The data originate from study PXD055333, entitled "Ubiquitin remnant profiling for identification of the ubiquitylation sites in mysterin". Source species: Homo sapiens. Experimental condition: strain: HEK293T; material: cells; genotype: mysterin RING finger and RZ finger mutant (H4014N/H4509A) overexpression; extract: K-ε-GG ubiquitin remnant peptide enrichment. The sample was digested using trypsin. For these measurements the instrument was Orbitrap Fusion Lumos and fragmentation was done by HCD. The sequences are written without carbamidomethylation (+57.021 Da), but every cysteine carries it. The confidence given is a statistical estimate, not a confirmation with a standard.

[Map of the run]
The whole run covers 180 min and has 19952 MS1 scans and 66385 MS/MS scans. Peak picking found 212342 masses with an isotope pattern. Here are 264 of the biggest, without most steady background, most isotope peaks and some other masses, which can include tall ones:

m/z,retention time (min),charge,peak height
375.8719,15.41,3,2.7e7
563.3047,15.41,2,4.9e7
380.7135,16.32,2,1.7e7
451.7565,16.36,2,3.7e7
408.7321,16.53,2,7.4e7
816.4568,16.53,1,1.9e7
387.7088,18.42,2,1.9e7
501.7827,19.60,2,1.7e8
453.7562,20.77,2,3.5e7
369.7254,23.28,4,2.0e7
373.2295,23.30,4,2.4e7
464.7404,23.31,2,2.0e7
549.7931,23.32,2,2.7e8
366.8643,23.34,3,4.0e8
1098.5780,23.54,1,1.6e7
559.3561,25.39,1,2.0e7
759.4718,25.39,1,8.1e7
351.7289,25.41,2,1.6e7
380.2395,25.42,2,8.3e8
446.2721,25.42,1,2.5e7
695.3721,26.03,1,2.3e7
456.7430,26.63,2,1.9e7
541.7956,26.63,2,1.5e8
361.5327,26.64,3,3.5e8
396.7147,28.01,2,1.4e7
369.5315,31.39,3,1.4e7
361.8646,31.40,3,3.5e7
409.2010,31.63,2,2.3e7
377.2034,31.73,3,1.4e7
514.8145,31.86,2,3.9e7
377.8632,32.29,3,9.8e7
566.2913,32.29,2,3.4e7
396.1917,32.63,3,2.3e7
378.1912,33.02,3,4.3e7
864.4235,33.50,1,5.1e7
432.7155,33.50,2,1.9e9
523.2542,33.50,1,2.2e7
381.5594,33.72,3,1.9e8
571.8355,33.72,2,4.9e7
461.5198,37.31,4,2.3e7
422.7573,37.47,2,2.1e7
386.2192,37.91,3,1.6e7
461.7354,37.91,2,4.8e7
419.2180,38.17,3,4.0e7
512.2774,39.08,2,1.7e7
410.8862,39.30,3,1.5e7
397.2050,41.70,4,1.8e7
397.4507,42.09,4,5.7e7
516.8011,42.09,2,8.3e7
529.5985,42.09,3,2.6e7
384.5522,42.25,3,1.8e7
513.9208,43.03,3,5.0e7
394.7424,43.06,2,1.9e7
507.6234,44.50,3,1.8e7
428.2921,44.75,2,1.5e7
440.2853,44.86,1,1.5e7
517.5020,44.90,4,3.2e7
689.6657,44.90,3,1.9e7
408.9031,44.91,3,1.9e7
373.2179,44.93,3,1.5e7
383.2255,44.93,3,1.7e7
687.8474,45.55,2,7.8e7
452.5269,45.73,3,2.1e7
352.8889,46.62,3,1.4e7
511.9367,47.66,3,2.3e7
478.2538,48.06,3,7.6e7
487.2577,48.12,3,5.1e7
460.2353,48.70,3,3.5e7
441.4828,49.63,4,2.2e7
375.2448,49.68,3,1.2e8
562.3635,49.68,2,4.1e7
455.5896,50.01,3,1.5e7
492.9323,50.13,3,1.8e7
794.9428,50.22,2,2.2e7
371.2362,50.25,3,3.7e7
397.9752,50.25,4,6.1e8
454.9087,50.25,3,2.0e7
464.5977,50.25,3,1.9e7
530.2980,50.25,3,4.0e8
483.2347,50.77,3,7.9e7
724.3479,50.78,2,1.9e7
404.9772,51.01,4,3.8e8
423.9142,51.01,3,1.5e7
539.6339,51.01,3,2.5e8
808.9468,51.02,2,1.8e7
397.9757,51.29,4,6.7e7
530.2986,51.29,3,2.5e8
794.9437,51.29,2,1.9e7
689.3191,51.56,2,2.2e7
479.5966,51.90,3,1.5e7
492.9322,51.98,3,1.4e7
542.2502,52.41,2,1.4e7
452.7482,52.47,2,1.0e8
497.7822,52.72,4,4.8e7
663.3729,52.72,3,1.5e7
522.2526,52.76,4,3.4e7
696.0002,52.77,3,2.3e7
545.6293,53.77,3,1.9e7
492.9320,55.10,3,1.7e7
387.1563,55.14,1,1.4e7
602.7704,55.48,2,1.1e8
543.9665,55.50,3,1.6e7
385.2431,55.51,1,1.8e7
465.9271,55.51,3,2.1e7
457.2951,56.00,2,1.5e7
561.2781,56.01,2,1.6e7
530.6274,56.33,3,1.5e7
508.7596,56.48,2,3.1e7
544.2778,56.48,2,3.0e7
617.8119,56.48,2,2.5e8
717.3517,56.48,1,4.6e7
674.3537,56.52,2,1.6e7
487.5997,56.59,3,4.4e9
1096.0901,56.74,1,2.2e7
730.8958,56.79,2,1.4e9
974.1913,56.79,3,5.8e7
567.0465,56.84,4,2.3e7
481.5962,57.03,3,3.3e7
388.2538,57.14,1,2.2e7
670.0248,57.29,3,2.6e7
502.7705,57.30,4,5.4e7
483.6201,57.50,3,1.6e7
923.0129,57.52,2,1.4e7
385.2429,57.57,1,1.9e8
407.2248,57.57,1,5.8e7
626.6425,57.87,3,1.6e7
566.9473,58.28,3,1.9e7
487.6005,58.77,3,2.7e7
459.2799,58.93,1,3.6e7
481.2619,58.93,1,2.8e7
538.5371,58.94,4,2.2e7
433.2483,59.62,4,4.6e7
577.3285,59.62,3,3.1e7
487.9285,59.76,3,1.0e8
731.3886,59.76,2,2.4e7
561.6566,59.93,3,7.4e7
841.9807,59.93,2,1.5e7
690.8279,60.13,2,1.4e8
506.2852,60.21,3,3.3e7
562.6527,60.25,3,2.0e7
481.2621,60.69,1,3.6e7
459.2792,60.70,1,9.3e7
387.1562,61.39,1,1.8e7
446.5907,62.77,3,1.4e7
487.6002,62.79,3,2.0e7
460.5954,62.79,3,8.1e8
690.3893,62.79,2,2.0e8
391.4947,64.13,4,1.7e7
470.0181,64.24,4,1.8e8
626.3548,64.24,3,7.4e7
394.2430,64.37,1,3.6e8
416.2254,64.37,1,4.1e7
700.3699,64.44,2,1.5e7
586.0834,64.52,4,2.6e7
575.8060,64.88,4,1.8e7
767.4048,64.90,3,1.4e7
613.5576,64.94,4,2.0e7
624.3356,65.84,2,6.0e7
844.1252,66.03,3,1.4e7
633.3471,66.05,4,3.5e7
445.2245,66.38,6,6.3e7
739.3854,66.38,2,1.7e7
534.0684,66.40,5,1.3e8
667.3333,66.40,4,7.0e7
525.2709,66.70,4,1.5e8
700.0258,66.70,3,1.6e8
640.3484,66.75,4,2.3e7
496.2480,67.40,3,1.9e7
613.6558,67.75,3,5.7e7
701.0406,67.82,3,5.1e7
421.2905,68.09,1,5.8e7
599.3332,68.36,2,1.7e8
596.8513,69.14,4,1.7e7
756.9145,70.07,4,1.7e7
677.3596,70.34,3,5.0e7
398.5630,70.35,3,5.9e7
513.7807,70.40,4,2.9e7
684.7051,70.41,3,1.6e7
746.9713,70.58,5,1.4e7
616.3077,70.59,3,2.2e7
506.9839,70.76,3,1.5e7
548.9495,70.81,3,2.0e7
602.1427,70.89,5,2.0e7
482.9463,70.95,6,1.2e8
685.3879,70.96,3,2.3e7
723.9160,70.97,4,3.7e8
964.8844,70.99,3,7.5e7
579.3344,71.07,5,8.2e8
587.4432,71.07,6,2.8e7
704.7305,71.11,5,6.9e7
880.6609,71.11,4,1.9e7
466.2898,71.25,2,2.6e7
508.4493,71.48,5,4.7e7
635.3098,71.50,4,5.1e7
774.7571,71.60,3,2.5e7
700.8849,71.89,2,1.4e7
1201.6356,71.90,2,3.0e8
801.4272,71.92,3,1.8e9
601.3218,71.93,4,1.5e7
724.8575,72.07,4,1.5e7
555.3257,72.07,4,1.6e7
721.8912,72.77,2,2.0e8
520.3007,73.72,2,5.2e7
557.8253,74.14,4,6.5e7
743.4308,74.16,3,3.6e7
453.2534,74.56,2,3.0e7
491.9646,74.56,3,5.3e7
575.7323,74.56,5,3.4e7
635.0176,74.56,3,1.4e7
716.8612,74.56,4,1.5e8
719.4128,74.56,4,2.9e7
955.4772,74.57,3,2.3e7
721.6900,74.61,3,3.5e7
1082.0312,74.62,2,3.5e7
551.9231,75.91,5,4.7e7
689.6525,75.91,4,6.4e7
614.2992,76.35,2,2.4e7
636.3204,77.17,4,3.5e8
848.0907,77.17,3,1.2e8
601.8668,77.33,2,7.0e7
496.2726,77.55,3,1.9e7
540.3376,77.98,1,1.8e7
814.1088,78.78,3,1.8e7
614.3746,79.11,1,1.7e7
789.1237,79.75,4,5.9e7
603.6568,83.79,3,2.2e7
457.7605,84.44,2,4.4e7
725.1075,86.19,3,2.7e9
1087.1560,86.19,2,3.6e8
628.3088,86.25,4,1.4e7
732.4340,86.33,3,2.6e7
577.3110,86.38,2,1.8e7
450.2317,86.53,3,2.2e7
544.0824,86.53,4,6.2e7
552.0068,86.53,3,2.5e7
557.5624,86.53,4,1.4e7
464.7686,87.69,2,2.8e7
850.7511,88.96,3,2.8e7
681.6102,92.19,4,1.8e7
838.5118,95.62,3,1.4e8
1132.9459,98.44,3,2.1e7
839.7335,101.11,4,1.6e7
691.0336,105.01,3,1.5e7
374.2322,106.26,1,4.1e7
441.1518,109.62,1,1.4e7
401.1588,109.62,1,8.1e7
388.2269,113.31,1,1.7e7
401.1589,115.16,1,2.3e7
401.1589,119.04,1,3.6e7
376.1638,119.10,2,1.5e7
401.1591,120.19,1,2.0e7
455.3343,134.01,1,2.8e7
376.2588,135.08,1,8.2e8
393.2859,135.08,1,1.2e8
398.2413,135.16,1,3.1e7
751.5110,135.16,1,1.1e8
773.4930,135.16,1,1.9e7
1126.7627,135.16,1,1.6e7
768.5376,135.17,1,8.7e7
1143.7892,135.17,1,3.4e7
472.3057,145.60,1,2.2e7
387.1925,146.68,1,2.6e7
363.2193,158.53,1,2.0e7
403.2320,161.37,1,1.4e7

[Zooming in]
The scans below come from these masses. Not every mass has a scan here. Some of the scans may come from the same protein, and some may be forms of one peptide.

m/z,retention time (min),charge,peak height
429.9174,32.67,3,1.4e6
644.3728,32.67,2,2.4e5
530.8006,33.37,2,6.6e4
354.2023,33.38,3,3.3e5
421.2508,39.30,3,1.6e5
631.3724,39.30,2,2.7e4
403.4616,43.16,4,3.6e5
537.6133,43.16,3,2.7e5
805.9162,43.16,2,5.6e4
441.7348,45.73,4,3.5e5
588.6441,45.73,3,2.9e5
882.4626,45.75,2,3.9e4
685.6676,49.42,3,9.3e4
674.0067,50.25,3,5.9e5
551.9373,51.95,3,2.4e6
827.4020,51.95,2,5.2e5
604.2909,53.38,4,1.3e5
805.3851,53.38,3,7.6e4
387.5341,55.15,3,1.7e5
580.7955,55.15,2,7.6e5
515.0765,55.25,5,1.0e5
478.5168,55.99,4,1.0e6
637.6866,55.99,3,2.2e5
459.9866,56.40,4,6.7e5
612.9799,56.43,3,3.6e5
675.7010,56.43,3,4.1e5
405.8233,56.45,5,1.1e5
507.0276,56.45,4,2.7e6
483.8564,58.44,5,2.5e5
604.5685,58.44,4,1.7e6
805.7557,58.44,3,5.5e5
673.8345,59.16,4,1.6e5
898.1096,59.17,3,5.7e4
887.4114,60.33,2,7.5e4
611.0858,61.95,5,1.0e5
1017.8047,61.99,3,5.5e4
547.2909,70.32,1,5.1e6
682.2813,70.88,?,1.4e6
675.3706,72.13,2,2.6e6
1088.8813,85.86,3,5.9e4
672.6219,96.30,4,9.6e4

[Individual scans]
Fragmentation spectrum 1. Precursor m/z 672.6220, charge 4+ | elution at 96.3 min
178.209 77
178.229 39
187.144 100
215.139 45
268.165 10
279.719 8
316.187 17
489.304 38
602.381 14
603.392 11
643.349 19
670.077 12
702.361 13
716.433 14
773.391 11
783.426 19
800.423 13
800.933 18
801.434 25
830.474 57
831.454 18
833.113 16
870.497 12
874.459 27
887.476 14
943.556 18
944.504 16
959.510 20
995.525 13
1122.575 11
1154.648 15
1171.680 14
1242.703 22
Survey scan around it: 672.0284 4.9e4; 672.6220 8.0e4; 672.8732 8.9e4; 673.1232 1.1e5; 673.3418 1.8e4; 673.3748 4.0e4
Best match: TLTIVDTGIGMTK[GG]ADLINNLGTIAK
Confidence: 45%
Other possibilities: TLTLVDTGIGMTK[GG]ADLINNLGTIAK (45%)
The I/L forms fit the peaks equally well.
From: Heat shock protein HSP 90-beta (HSP90AB1, P08238) (or a close relative)
Assignments, taking the likeliest candidate: a_2 = 187.14; y_8 = 830.47; b_2 = 215.14; y_5 = 489.30; b_8 = 801.43; y_12 = 1242.70; b_8-H2O = 783.43; y_9 = 943.56; b_3 = 316.19; y_11-NH3 = 1154.65; y_6 = 602.38; y_16^2 = 887.48; y_11 = 1171.68; y_7 = 716.43

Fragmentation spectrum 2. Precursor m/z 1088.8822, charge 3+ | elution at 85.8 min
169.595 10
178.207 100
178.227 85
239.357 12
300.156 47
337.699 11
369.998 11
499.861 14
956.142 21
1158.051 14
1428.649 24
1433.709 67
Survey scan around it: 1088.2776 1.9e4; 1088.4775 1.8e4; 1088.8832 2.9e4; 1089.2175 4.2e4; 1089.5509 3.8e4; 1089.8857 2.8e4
Best match: [Acetyl]-SIGVPIK[GG]VLHEAEGHIVTCETNTGEVYR
Confidence: 60%
From: Small nuclear ribonucleoprotein Sm D3 (SNRPD3, P62318), if the peptide is right
Assignments: y_24^2 = 1433.71; b_3 = 300.16; y_12 = 1428.65; y_20^2 = 1158.05; y_2^2 = 169.60

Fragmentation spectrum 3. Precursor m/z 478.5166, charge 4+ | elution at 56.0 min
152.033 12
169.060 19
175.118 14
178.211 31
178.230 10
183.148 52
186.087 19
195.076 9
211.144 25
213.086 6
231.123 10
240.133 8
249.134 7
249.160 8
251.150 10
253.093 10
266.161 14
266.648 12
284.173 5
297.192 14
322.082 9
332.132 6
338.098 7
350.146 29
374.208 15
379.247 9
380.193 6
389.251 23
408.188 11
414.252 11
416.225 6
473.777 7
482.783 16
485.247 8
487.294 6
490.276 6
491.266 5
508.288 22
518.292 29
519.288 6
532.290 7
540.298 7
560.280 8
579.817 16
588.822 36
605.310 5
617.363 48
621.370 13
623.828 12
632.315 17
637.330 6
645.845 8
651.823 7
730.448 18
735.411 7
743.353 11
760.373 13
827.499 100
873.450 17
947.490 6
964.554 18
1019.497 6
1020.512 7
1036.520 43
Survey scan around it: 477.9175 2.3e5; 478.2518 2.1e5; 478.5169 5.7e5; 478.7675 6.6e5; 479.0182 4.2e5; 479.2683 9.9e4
Best match: KHLEINPDHPIVETLR
Confidence: 99%
From: Heat shock protein HSP 90-beta (HSP90AB1, P08238)
Assignments: y_7 = 827.50; PI-CO internal = 183.15; y_5 = 617.36; y_10^2 = 588.82; PDH internal = 350.15; y_4 = 518.29; PI internal = 211.14; y_3 = 389.25; b_4 = 508.29; y_8 = 964.55; y_6 = 730.45; y_10-H2O^2 = 579.82; y_8^2 = 482.78; b_2 = 266.16; y_1 = 175.12; b_5 = 621.37; y_7^2 = 414.25; DH internal = 253.09; HL internal = 251.15; b_3 = 379.25; y_11^2 = 645.85; PDHPI internal = 560.28; b_2-NH3 = 249.13; y_8-H2O^2 = 473.78; b_6 = 735.41; y_9^2 = 540.30; b_8 = 947.49; y_11-NH3^2 = 637.33; PD internal = 213.09; b_4-H2O = 490.28; HLE internal = 380.19; b_4-NH3 = 491.27
Probably mixed in: GQPIYIQFSNHK (3+, m/z 477.92): b_2 = 186.09; y_2 = 284.17; y_4 = 485.25; y_5 = 632.32; y_6 = 760.37; y_8 = 1036.52

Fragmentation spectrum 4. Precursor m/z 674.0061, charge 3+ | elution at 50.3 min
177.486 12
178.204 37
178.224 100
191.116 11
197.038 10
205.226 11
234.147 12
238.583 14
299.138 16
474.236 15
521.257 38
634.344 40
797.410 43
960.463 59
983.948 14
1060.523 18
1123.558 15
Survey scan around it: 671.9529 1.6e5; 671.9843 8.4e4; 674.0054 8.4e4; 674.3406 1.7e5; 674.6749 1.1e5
Best match: MKETQK[GG]SIYYITGESK
Confidence: 60%
Other possibilities: MK[GG]ETQKSIYYITGESK (30%)
Too few site-determining ions to place the modification firmly.
From: Heat shock protein HSP 90-beta (HSP90AB1, P08238)
Assignments, taking the likeliest candidate: y_8 = 960.46; y_7 = 797.41; y_6 = 634.34; y_5 = 521.26; b_7^2 = 474.24; y_2 = 234.15

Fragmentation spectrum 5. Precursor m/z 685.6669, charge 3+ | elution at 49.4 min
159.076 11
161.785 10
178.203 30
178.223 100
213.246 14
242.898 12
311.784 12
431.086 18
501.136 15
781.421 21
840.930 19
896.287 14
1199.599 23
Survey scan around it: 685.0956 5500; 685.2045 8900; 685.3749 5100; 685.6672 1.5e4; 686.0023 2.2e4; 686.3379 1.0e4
Best match: SAESPTSPVTSETGSTFK[GG]K
Confidence: 55%
From: A-kinase anchor protein 12 (AKAP12, Q02952), if the peptide is right
Assignments: y_10 = 1199.60; y_6 = 781.42; y_15^2 = 840.93; b_2 = 159.08

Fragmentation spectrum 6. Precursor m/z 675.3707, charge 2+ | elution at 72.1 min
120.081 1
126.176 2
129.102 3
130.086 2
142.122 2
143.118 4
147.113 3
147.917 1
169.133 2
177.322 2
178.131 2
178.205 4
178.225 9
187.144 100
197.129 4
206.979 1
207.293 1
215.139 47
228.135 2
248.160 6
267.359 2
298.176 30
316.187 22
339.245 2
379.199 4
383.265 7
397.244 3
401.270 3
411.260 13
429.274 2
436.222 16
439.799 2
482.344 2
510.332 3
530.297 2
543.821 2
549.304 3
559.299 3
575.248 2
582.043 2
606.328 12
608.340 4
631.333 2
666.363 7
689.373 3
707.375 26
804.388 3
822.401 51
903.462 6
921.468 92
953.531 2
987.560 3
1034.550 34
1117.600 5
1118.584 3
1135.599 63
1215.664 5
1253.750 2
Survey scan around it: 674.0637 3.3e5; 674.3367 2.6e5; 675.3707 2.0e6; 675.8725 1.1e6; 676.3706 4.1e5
Best match: TLTIVDTGIGMTK
Confidence: 50%
Other possibilities: TLTLVDTGIGMTK (50%)
The I/L forms fit the peaks equally well.
From: Heat shock protein HSP 90-beta (HSP90AB1, P08238) (or a close relative)
Assignments, taking the likeliest candidate: a_2 = 187.14; y_9 = 921.47; y_11 = 1135.60; y_8 = 822.40; b_2 = 215.14; y_10 = 1034.55; b_3-H2O = 298.18; y_7 = 707.38; b_3 = 316.19; y_4 = 436.22; b_4-H2O = 411.26; y_6 = 606.33; p-H2O^2 = 666.36; y_2 = 248.16; y_9-H2O = 903.46; y_11-H2O = 1117.60; y_3 = 379.20; b_2-H2O = 197.13; y_8-H2O = 804.39; y_1-H2O = 129.10; b_5-H2O = 510.33; y_1 = 147.11; y_5 = 549.30; y_11-H2O^2 = 559.30; y_11-NH3 = 1118.58; b_10-H2O = 953.53; b_4 = 429.27; GIG internal = 228.14; y_1-NH3 = 130.09

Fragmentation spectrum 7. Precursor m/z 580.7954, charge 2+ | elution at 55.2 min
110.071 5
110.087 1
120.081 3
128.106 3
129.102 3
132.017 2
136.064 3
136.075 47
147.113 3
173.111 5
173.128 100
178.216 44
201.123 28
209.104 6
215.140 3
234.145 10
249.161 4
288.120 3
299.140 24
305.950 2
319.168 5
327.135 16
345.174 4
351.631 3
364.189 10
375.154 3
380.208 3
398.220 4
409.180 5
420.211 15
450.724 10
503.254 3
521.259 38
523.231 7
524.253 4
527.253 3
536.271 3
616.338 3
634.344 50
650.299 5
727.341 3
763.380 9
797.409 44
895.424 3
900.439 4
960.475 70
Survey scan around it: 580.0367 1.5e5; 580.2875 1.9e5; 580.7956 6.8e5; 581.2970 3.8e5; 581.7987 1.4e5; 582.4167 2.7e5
Best match: SIYYITGESK
Confidence: 99%
From: Heat shock protein HSP 90-beta (HSP90AB1, P08238) (or a close relative)
Assignments: a_2 = 173.13; y_8 = 960.48; y_6 = 634.34; imm(Y) = 136.08; y_7 = 797.41; y_5 = 521.26; b_2 = 201.12; YY-CO internal = 299.14; YY internal = 327.14; y_4 = 420.21; b_3 = 364.19; y_2 = 234.15; y_3-H2O = 345.17; y_1-H2O = 129.10; y_5-H2O = 503.25; y_1 = 147.11; y_6-H2O = 616.34; TGES internal = 375.15; TGE internal = 288.12; b_4 = 527.25; IT internal = 215.14

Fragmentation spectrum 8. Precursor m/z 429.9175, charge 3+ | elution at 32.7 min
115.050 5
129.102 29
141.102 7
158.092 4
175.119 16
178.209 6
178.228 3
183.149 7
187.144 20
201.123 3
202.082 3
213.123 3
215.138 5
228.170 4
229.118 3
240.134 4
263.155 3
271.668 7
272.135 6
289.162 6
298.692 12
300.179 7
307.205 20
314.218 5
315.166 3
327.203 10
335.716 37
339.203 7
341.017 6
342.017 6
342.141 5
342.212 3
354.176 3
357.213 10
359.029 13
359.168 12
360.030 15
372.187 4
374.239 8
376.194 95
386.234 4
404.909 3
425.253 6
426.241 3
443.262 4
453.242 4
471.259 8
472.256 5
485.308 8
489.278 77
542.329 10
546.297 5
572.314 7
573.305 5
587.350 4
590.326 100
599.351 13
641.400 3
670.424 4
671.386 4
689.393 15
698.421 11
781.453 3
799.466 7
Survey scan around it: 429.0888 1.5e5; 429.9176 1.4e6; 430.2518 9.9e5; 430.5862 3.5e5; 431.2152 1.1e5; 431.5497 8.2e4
Best match: KVEK[GG]VTISNR
Confidence: 99%
From: Heat shock protein HSP 90-beta (HSP90AB1, P08238) (or a close relative)
Assignments: y_5 = 590.33; y_3 = 376.19; y_4 = 489.28; TI-CO internal = 187.14; y_1 = 175.12; y_6 = 689.39; b_4 = 599.35; y_3-NH3 = 359.17; b_5 = 698.42; b_3 = 357.21; VEK[GG] internal = 471.26; y_5-H2O = 572.31; b_6 = 799.47; b_3-H2O = 339.20; b_4^2 = 300.18; y_2-NH3 = 272.14; y_2 = 289.16; K[GG]VT-H2O internal = 425.25; TI internal = 215.14; K[GG]V-CO internal = 314.22; y_4-NH3 = 472.26; y_6-H2O = 671.39; EK[GG] internal = 372.19; K[GG]VT internal = 443.26; y_1-NH3 = 158.09; a_5 = 670.42; VEK[GG]-H2O internal = 453.24; b_2 = 228.17; K[GG]V internal = 342.21; EK[GG]-H2O internal = 354.18; ISN internal = 315.17; VT internal = 201.12; SN internal = 202.08; b_6-H2O = 781.45; VE internal = 229.12

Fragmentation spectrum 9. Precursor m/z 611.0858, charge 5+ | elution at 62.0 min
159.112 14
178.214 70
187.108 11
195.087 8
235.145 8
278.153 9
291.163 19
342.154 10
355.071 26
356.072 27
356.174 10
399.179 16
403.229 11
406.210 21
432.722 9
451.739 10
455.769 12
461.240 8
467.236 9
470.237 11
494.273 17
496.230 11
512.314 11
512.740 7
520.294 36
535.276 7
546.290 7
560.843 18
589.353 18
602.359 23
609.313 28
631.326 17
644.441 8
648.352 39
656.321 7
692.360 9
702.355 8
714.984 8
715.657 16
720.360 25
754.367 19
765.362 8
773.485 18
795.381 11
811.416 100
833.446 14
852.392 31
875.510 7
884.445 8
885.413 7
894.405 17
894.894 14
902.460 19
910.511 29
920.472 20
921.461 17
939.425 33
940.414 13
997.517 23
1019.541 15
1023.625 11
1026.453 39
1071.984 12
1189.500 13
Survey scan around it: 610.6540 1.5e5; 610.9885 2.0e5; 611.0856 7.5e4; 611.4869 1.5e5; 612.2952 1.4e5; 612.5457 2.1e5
Best match: GHFGPINSVAFHPDGK[GG]SYSSGGEDGYVR
Confidence: 90%
From: Eukaryotic translation initiation factor 3 subunit I (EIF3I, Q13347)
Assignments: y_10 = 1026.45; y_9 = 939.43; y_8 = 852.39; b_6 = 609.31; y_4 = 494.27; y_16^2 = 894.41; b_4 = 399.18; y_11 = 1189.50; y_19^2 = 1071.98; b_5 = 496.23; AFH internal = 356.17; b_3 = 342.15; y_19^3 = 714.98; b_2 = 195.09

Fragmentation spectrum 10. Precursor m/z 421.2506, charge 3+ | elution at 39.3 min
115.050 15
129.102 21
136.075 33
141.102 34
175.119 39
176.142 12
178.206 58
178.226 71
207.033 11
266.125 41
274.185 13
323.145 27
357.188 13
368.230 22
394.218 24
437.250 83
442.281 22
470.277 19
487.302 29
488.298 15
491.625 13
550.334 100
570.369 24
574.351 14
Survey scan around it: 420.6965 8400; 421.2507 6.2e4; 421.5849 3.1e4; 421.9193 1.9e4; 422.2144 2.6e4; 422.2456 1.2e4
Best match: KNNIK[GG]LYVR
Confidence: 95%
From: Heat shock protein HSP 90-beta (HSP90AB1, P08238) (or a close relative)
Assignments: y_4 = 550.33; y_3 = 437.25; y_1 = 175.12; imm(Y) = 136.08; b_4 = 470.28; y_2 = 274.19; b_3 = 357.19

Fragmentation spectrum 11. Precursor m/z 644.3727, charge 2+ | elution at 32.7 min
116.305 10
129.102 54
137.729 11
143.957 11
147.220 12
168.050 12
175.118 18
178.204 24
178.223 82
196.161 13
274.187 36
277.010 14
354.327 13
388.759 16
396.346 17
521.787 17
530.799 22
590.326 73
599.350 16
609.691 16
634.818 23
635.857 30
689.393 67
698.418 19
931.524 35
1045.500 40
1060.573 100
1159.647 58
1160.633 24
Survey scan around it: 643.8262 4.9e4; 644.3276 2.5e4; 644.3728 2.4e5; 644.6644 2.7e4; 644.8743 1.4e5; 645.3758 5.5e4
Same neutral mass as scan 8, in a different charge state and at about the same time. Recurring here: that scan's b_4, b_5, y_1, y_5 and y_6.
Best match: KVEK[GG]VTISNR
Confidence: 99%
From: Heat shock protein HSP 90-beta (HSP90AB1, P08238) (or a close relative)
Assignments: y_8 = 1060.57; y_5 = 590.33; y_6 = 689.39; y_9 = 1159.65; y_7 = 931.52; p-NH3^2 = 635.86; y_8^2 = 530.80; b_5 = 698.42; y_1 = 175.12; y_8-H2O^2 = 521.79; b_4 = 599.35

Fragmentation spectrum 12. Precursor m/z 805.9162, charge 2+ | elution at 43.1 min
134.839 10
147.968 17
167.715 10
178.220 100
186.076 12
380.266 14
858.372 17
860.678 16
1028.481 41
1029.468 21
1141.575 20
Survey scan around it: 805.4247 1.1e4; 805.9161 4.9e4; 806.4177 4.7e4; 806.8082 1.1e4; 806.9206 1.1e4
Best match: NLK[GG]LGIHEDSTNR
Confidence: 90%
From: Heat shock protein HSP 90-beta (HSP90AB1, P08238)
Assignments: y_9 = 1028.48; y_10 = 1141.58; y_7 = 858.37

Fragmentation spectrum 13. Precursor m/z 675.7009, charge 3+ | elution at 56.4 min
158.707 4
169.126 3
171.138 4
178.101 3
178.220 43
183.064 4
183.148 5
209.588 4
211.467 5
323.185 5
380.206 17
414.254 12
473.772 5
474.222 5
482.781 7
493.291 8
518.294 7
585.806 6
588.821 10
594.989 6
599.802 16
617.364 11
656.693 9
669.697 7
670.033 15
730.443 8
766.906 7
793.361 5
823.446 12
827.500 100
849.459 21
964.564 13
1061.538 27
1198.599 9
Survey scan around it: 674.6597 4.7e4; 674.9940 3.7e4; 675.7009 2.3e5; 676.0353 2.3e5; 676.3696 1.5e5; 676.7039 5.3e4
Relative to scan 3, this peptide measures about 114.04 Da heavier. Shared peaks include scan 3's y_4, y_5, y_6, y_7, y_7^2, y_8, y_8^2 and y_10^2. Shifted by that mass: that scan's b_2 to 380.21, b_3 to 493.29, b_6 to 849.46, b_8 to 1061.54.
Best match: K[GG]HLEINPDHPIVETLR
Confidence: 99%
From: Heat shock protein HSP 90-beta (HSP90AB1, P08238)
Assignments: y_7 = 827.50; b_8 = 1061.54; b_6 = 849.46; b_2 = 380.21; b_9^2 = 599.80; p-NH3^3 = 670.03; y_8 = 964.56; y_14^2 = 823.45; y_7^2 = 414.25; y_5 = 617.36; y_10^2 = 588.82; b_9 = 1198.60; b_3 = 493.29; y_6 = 730.44; y_8^2 = 482.78; p-H2O^3 = 669.70; y_13^2 = 766.91; y_4 = 518.29; y_15^3 = 594.99; y_8-H2O^2 = 473.77

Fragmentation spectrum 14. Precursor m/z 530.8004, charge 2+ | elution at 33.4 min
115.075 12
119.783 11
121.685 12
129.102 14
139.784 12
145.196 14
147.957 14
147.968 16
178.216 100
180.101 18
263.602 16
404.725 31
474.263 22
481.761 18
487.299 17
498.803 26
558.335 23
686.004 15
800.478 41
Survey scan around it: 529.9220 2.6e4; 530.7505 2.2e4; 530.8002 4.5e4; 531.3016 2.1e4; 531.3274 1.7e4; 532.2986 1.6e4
Best match: IM[Oxidation]K[GG]AQALR
Confidence: 99%
From: Heat shock protein HSP 90-beta (HSP90AB1, P08238) (or a close relative)
Assignments: y_6 = 800.48; p-CH4SO^2 = 498.80; y_5 = 558.34; y_7^2 = 474.26; y_4 = 487.30

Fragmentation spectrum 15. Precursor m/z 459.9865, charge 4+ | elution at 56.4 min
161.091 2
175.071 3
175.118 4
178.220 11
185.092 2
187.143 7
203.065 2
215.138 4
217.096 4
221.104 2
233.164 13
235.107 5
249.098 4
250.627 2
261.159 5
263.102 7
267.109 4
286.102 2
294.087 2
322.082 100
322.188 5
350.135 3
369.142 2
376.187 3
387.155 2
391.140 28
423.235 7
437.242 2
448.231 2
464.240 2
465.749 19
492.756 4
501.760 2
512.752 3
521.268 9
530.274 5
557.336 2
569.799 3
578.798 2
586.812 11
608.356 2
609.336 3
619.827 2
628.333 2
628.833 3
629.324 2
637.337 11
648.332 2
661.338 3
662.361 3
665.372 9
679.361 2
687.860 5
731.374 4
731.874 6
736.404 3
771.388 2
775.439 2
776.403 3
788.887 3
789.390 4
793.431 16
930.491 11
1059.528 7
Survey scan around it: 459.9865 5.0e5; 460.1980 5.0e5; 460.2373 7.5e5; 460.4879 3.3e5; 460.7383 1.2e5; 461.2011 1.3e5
Best match: LFDSTTLEHQK[GG]TFR
Confidence: 99%
From: Eukaryotic translation initiation factor 3 subunit I (EIF3I, Q13347)
Assignments: y_6^2 = 465.75; y_5 = 793.43; a_2 = 233.16; y_8^2 = 586.81; y_6 = 930.49; y_9^2 = 637.34; y_4 = 665.37; y_7-H2O^2 = 521.27; y_7 = 1059.53; y_3 = 423.24; y_11^2 iso1 = 731.87; y_7^2 = 530.27; y_2 = 322.19; b_2 = 261.16; y_10^2 = 687.86; y_12^2 iso1 = 789.39; y_11^2 = 731.37; y_1 = 175.12; b_3 = 376.19; y_5-NH3 = 776.40; y_12^2 = 788.89; y_9-H2O^2 iso1 = 628.83; FDS internal = 350.14; y_9-H2O^2 = 628.33

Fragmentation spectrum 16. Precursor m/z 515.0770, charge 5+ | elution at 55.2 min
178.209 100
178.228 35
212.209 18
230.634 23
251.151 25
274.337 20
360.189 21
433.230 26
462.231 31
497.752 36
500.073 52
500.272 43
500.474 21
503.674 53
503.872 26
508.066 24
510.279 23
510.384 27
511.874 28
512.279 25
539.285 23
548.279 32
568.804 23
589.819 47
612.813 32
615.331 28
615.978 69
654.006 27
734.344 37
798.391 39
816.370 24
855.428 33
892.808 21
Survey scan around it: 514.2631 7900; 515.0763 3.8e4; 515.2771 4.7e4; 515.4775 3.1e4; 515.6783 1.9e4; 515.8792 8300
Best match: GTK[GG]VILHLKEDQTEYLEERR
Confidence: 85%
From: Heat shock protein HSP 90-beta (HSP90AB1, P08238) (or a close relative)
Assignments: y_14^3 = 615.98; y_19^5 = 503.67; y_12^2 = 798.39; y_11^2 = 734.34; y_7^2 = 497.75; y_8^2 = 548.28; y_19^5 iso1 = 503.87; y_6^2 = 433.23; y_3^2 = 230.63

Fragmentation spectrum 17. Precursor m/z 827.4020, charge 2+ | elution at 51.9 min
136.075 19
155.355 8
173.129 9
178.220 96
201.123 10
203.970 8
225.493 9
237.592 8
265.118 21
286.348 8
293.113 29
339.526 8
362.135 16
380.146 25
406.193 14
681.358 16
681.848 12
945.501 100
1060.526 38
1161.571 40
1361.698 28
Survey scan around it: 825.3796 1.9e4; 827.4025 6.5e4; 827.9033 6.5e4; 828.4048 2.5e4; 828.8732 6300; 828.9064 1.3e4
Best match: YESLTDPSK[GG]LDSGK
Confidence: 90%
From: Heat shock protein HSP 90-beta (HSP90AB1, P08238) (or a close relative)
Assignments: y_8 = 945.50; y_10 = 1161.57; y_9 = 1060.53; b_2 = 293.11; y_12 = 1361.70; b_3 = 380.15; a_2 = 265.12; imm(Y) = 136.08; y_12^2 = 681.36; b_3-H2O = 362.14; y_4 = 406.19; SL internal = 201.12; SL-CO internal = 173.13

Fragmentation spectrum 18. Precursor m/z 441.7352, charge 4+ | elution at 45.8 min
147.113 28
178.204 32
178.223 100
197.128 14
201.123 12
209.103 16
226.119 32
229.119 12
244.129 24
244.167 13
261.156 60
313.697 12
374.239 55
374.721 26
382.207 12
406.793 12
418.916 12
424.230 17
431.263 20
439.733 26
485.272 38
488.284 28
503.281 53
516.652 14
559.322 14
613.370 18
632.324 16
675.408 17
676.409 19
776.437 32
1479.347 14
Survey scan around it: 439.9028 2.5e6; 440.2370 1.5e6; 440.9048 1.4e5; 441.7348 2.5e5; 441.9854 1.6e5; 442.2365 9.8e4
Best match: IKEK[GG]YIDQEELNK
Confidence: 90%
Other possibilities: IK[GG]EKYIDQEELNK (5%)
Too few site-determining ions to place the modification firmly.
From: Heat shock protein HSP 90-beta (HSP90AB1, P08238) (or a close relative)
Assignments, taking the likeliest candidate: y_2 = 261.16; y_3 = 374.24; y_4 = 503.28; y_4-H2O = 485.27; b_5 = 776.44; y_1 = 147.11; y_2-NH3 = 244.13; b_4 = 613.37; y_5 = 632.32; ID internal = 229.12; ID-CO internal = 201.12

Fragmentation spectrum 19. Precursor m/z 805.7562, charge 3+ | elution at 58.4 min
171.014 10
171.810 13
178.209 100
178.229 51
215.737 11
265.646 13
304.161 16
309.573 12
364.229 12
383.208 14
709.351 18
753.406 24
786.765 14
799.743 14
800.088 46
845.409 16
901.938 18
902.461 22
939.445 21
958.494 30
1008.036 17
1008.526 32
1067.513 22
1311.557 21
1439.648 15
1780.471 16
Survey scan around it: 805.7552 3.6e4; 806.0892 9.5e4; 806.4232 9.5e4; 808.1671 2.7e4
Best match: GTK[GG]VILHLKEDQTEYLEER
Confidence: 99%
From: Heat shock protein HSP 90-beta (HSP90AB1, P08238) (or a close relative)
Assignments: p-NH3^3 = 800.09; y_15^2 = 958.49; y_8 = 1067.51; y_10 = 1311.56; y_7 = 939.45; y_5 = 709.35; y_14^2 = 901.94; y_16^2 = 1008.04; y_2 = 304.16; y_13^2 = 845.41; y_11 = 1439.65; p-H2O^3 = 799.74; b_3-H2O = 383.21

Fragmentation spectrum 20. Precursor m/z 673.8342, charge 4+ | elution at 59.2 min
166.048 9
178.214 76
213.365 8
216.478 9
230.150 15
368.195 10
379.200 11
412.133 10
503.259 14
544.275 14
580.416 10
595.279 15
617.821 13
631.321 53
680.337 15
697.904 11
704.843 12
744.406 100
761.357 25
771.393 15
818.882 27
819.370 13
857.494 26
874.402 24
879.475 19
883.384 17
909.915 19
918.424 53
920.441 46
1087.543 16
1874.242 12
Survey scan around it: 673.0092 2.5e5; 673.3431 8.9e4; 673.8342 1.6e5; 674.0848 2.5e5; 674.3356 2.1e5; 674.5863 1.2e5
Best match: K[GG]PYQLIAQDNETEKPIDSETKM
Confidence: 90%
From: Excitatory amino acid transporter 1 (SLC1A3, P43003)
Assignments: b_5 = 744.41; b_4 = 631.32; y_16^2 = 918.42; y_8 = 920.44; y_14^2 = 818.88; b_6 = 857.49; y_13^2 = 761.36; y_15-NH3^2 = 874.40; y_16-NH3^2 = 909.92; TK internal = 230.15; y_5 = 595.28; b_3 = 503.26; y_3 = 379.20

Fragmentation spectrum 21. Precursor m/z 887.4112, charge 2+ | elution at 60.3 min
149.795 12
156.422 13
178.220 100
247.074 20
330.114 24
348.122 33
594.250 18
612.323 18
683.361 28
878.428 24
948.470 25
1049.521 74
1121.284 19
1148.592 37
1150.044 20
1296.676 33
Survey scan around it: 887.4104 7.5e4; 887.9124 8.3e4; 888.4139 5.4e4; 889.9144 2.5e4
Best match: DMTMFVTASK[GG]DNTAK
Confidence: 75%
Other possibilities: DMTMFVTASKDNTAK[GG] (10%)
Too few site-determining ions to place the modification firmly.
From: Eukaryotic translation initiation factor 3 subunit I (EIF3I, Q13347)
Assignments, taking the likeliest candidate: y_9 = 1049.52; y_10 = 1148.59; b_3 = 348.12; y_8 = 948.47; b_3-H2O = 330.11; b_2 = 247.07

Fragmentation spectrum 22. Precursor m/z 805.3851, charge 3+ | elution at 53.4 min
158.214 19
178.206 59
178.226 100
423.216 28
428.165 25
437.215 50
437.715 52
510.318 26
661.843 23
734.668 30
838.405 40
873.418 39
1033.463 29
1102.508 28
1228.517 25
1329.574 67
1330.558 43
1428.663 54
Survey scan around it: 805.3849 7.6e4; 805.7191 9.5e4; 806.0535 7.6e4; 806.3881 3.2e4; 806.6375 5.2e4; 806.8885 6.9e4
Best match: VLHEAEGHIVTCETNTGEVYR
Confidence: 90%
From: Small nuclear ribonucleoprotein Sm D3 (SNRPD3, P62318)
Assignments: y_11 = 1329.57; y_12 = 1428.66; b_8^2 iso1 = 437.72; b_8^2 = 437.22; y_7 = 838.41; b_8 = 873.42; y_19^3 = 734.67; y_10 = 1228.52

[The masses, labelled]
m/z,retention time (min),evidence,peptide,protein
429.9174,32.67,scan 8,KVEK[GG]VTISNR,HSP90AB1 (or a close relative)
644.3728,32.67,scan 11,KVEK[GG]VTISNR,HSP90AB1 (or a close relative)
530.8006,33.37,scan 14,IM[Oxidation]K[GG]AQALR,HSP90AB1 (or a close relative)
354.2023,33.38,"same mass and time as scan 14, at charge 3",IM[Oxidation]K[GG]AQALR,HSP90AB1 (or a close relative)
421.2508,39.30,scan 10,KNNIK[GG]LYVR,HSP90AB1 (or a close relative)
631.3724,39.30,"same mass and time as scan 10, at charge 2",KNNIK[GG]LYVR,HSP90AB1 (or a close relative)
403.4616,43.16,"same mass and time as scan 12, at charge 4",NLK[GG]LGIHEDSTNR,HSP90AB1
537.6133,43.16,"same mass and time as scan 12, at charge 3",NLK[GG]LGIHEDSTNR,HSP90AB1
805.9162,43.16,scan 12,NLK[GG]LGIHEDSTNR,HSP90AB1
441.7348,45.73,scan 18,IKEK[GG]YIDQEELNK (site uncertain),HSP90AB1 (or a close relative)
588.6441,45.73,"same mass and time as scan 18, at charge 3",IKEK[GG]YIDQEELNK (site uncertain),HSP90AB1 (or a close relative)
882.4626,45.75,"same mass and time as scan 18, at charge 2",IKEK[GG]YIDQEELNK (site uncertain),HSP90AB1 (or a close relative)
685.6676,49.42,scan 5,SAESPTSPVTSETGSTFK[GG]K (uncertain),"AKAP12, if the peptide is right"
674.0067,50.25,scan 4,MKETQK[GG]SIYYITGESK (site uncertain),HSP90AB1
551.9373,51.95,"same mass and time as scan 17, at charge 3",YESLTDPSK[GG]LDSGK,HSP90AB1 (or a close relative)
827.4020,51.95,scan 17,YESLTDPSK[GG]LDSGK,HSP90AB1 (or a close relative)
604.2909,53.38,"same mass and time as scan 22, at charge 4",VLHEAEGHIVTCETNTGEVYR,SNRPD3
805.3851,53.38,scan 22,VLHEAEGHIVTCETNTGEVYR,SNRPD3
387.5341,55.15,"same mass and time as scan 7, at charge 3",SIYYITGESK,HSP90AB1 (or a close relative)
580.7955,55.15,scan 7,SIYYITGESK,HSP90AB1 (or a close relative)
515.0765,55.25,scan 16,GTK[GG]VILHLKEDQTEYLEERR,HSP90AB1 (or a close relative)
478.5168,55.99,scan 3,KHLEINPDHPIVETLR,HSP90AB1
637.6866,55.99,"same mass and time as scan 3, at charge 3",KHLEINPDHPIVETLR,HSP90AB1
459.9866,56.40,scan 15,LFDSTTLEHQK[GG]TFR,EIF3I
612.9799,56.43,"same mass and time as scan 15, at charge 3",LFDSTTLEHQK[GG]TFR,EIF3I
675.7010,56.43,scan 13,K[GG]HLEINPDHPIVETLR,HSP90AB1
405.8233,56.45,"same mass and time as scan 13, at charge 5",K[GG]HLEINPDHPIVETLR,HSP90AB1
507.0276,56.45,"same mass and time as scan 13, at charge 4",K[GG]HLEINPDHPIVETLR,HSP90AB1
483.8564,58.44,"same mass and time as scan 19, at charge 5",GTK[GG]VILHLKEDQTEYLEER,HSP90AB1 (or a close relative)
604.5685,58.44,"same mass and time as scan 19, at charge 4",GTK[GG]VILHLKEDQTEYLEER,HSP90AB1 (or a close relative)
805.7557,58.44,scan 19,GTK[GG]VILHLKEDQTEYLEER,HSP90AB1 (or a close relative)
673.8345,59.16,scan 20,K[GG]PYQLIAQDNETEKPIDSETKM,SLC1A3
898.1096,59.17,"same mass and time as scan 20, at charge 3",K[GG]PYQLIAQDNETEKPIDSETKM,SLC1A3
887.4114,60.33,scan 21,DMTMFVTASK[GG]DNTAK (site uncertain),EIF3I
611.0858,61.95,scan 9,GHFGPINSVAFHPDGK[GG]SYSSGGEDGYVR,EIF3I
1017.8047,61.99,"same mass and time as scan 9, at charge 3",GHFGPINSVAFHPDGK[GG]SYSSGGEDGYVR,EIF3I
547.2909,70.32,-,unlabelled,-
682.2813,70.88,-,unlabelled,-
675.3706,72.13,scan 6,TLTIVDTGIGMTK (I or L uncertain),HSP90AB1 (or a close relative)
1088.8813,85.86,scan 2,[Acetyl]-SIGVPIK[GG]VLHEAEGHIVTCETNTGEVYR (uncertain),"SNRPD3, if the peptide is right"
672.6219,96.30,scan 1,TLTIVDTGIGMTK[GG]ADLINNLGTIAK (I or L uncertain),HSP90AB1 (or a close relative)

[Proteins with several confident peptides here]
- Scans 1, 3, 4, 6, 7, 8, 10, 11, 12, 13, 14, 16, 17, 18 and 19: 13 peptides of Heat shock protein HSP 90-beta (HSP90AB1, P08238). These scans cover residues 56-69, 83-107, 178-197, 272-284, 350-358, 436-448, 476-491, 574-583, 605-612 and 624-639 of its 724 residues. 10 of the peptides could also come from a close relative.
- Scans 9, 15 and 21: 3 peptides of Eukaryotic translation initiation factor 3 subunit I (EIF3I, Q13347). These scans cover residues 199-227 and 283-310 of its 325 residues.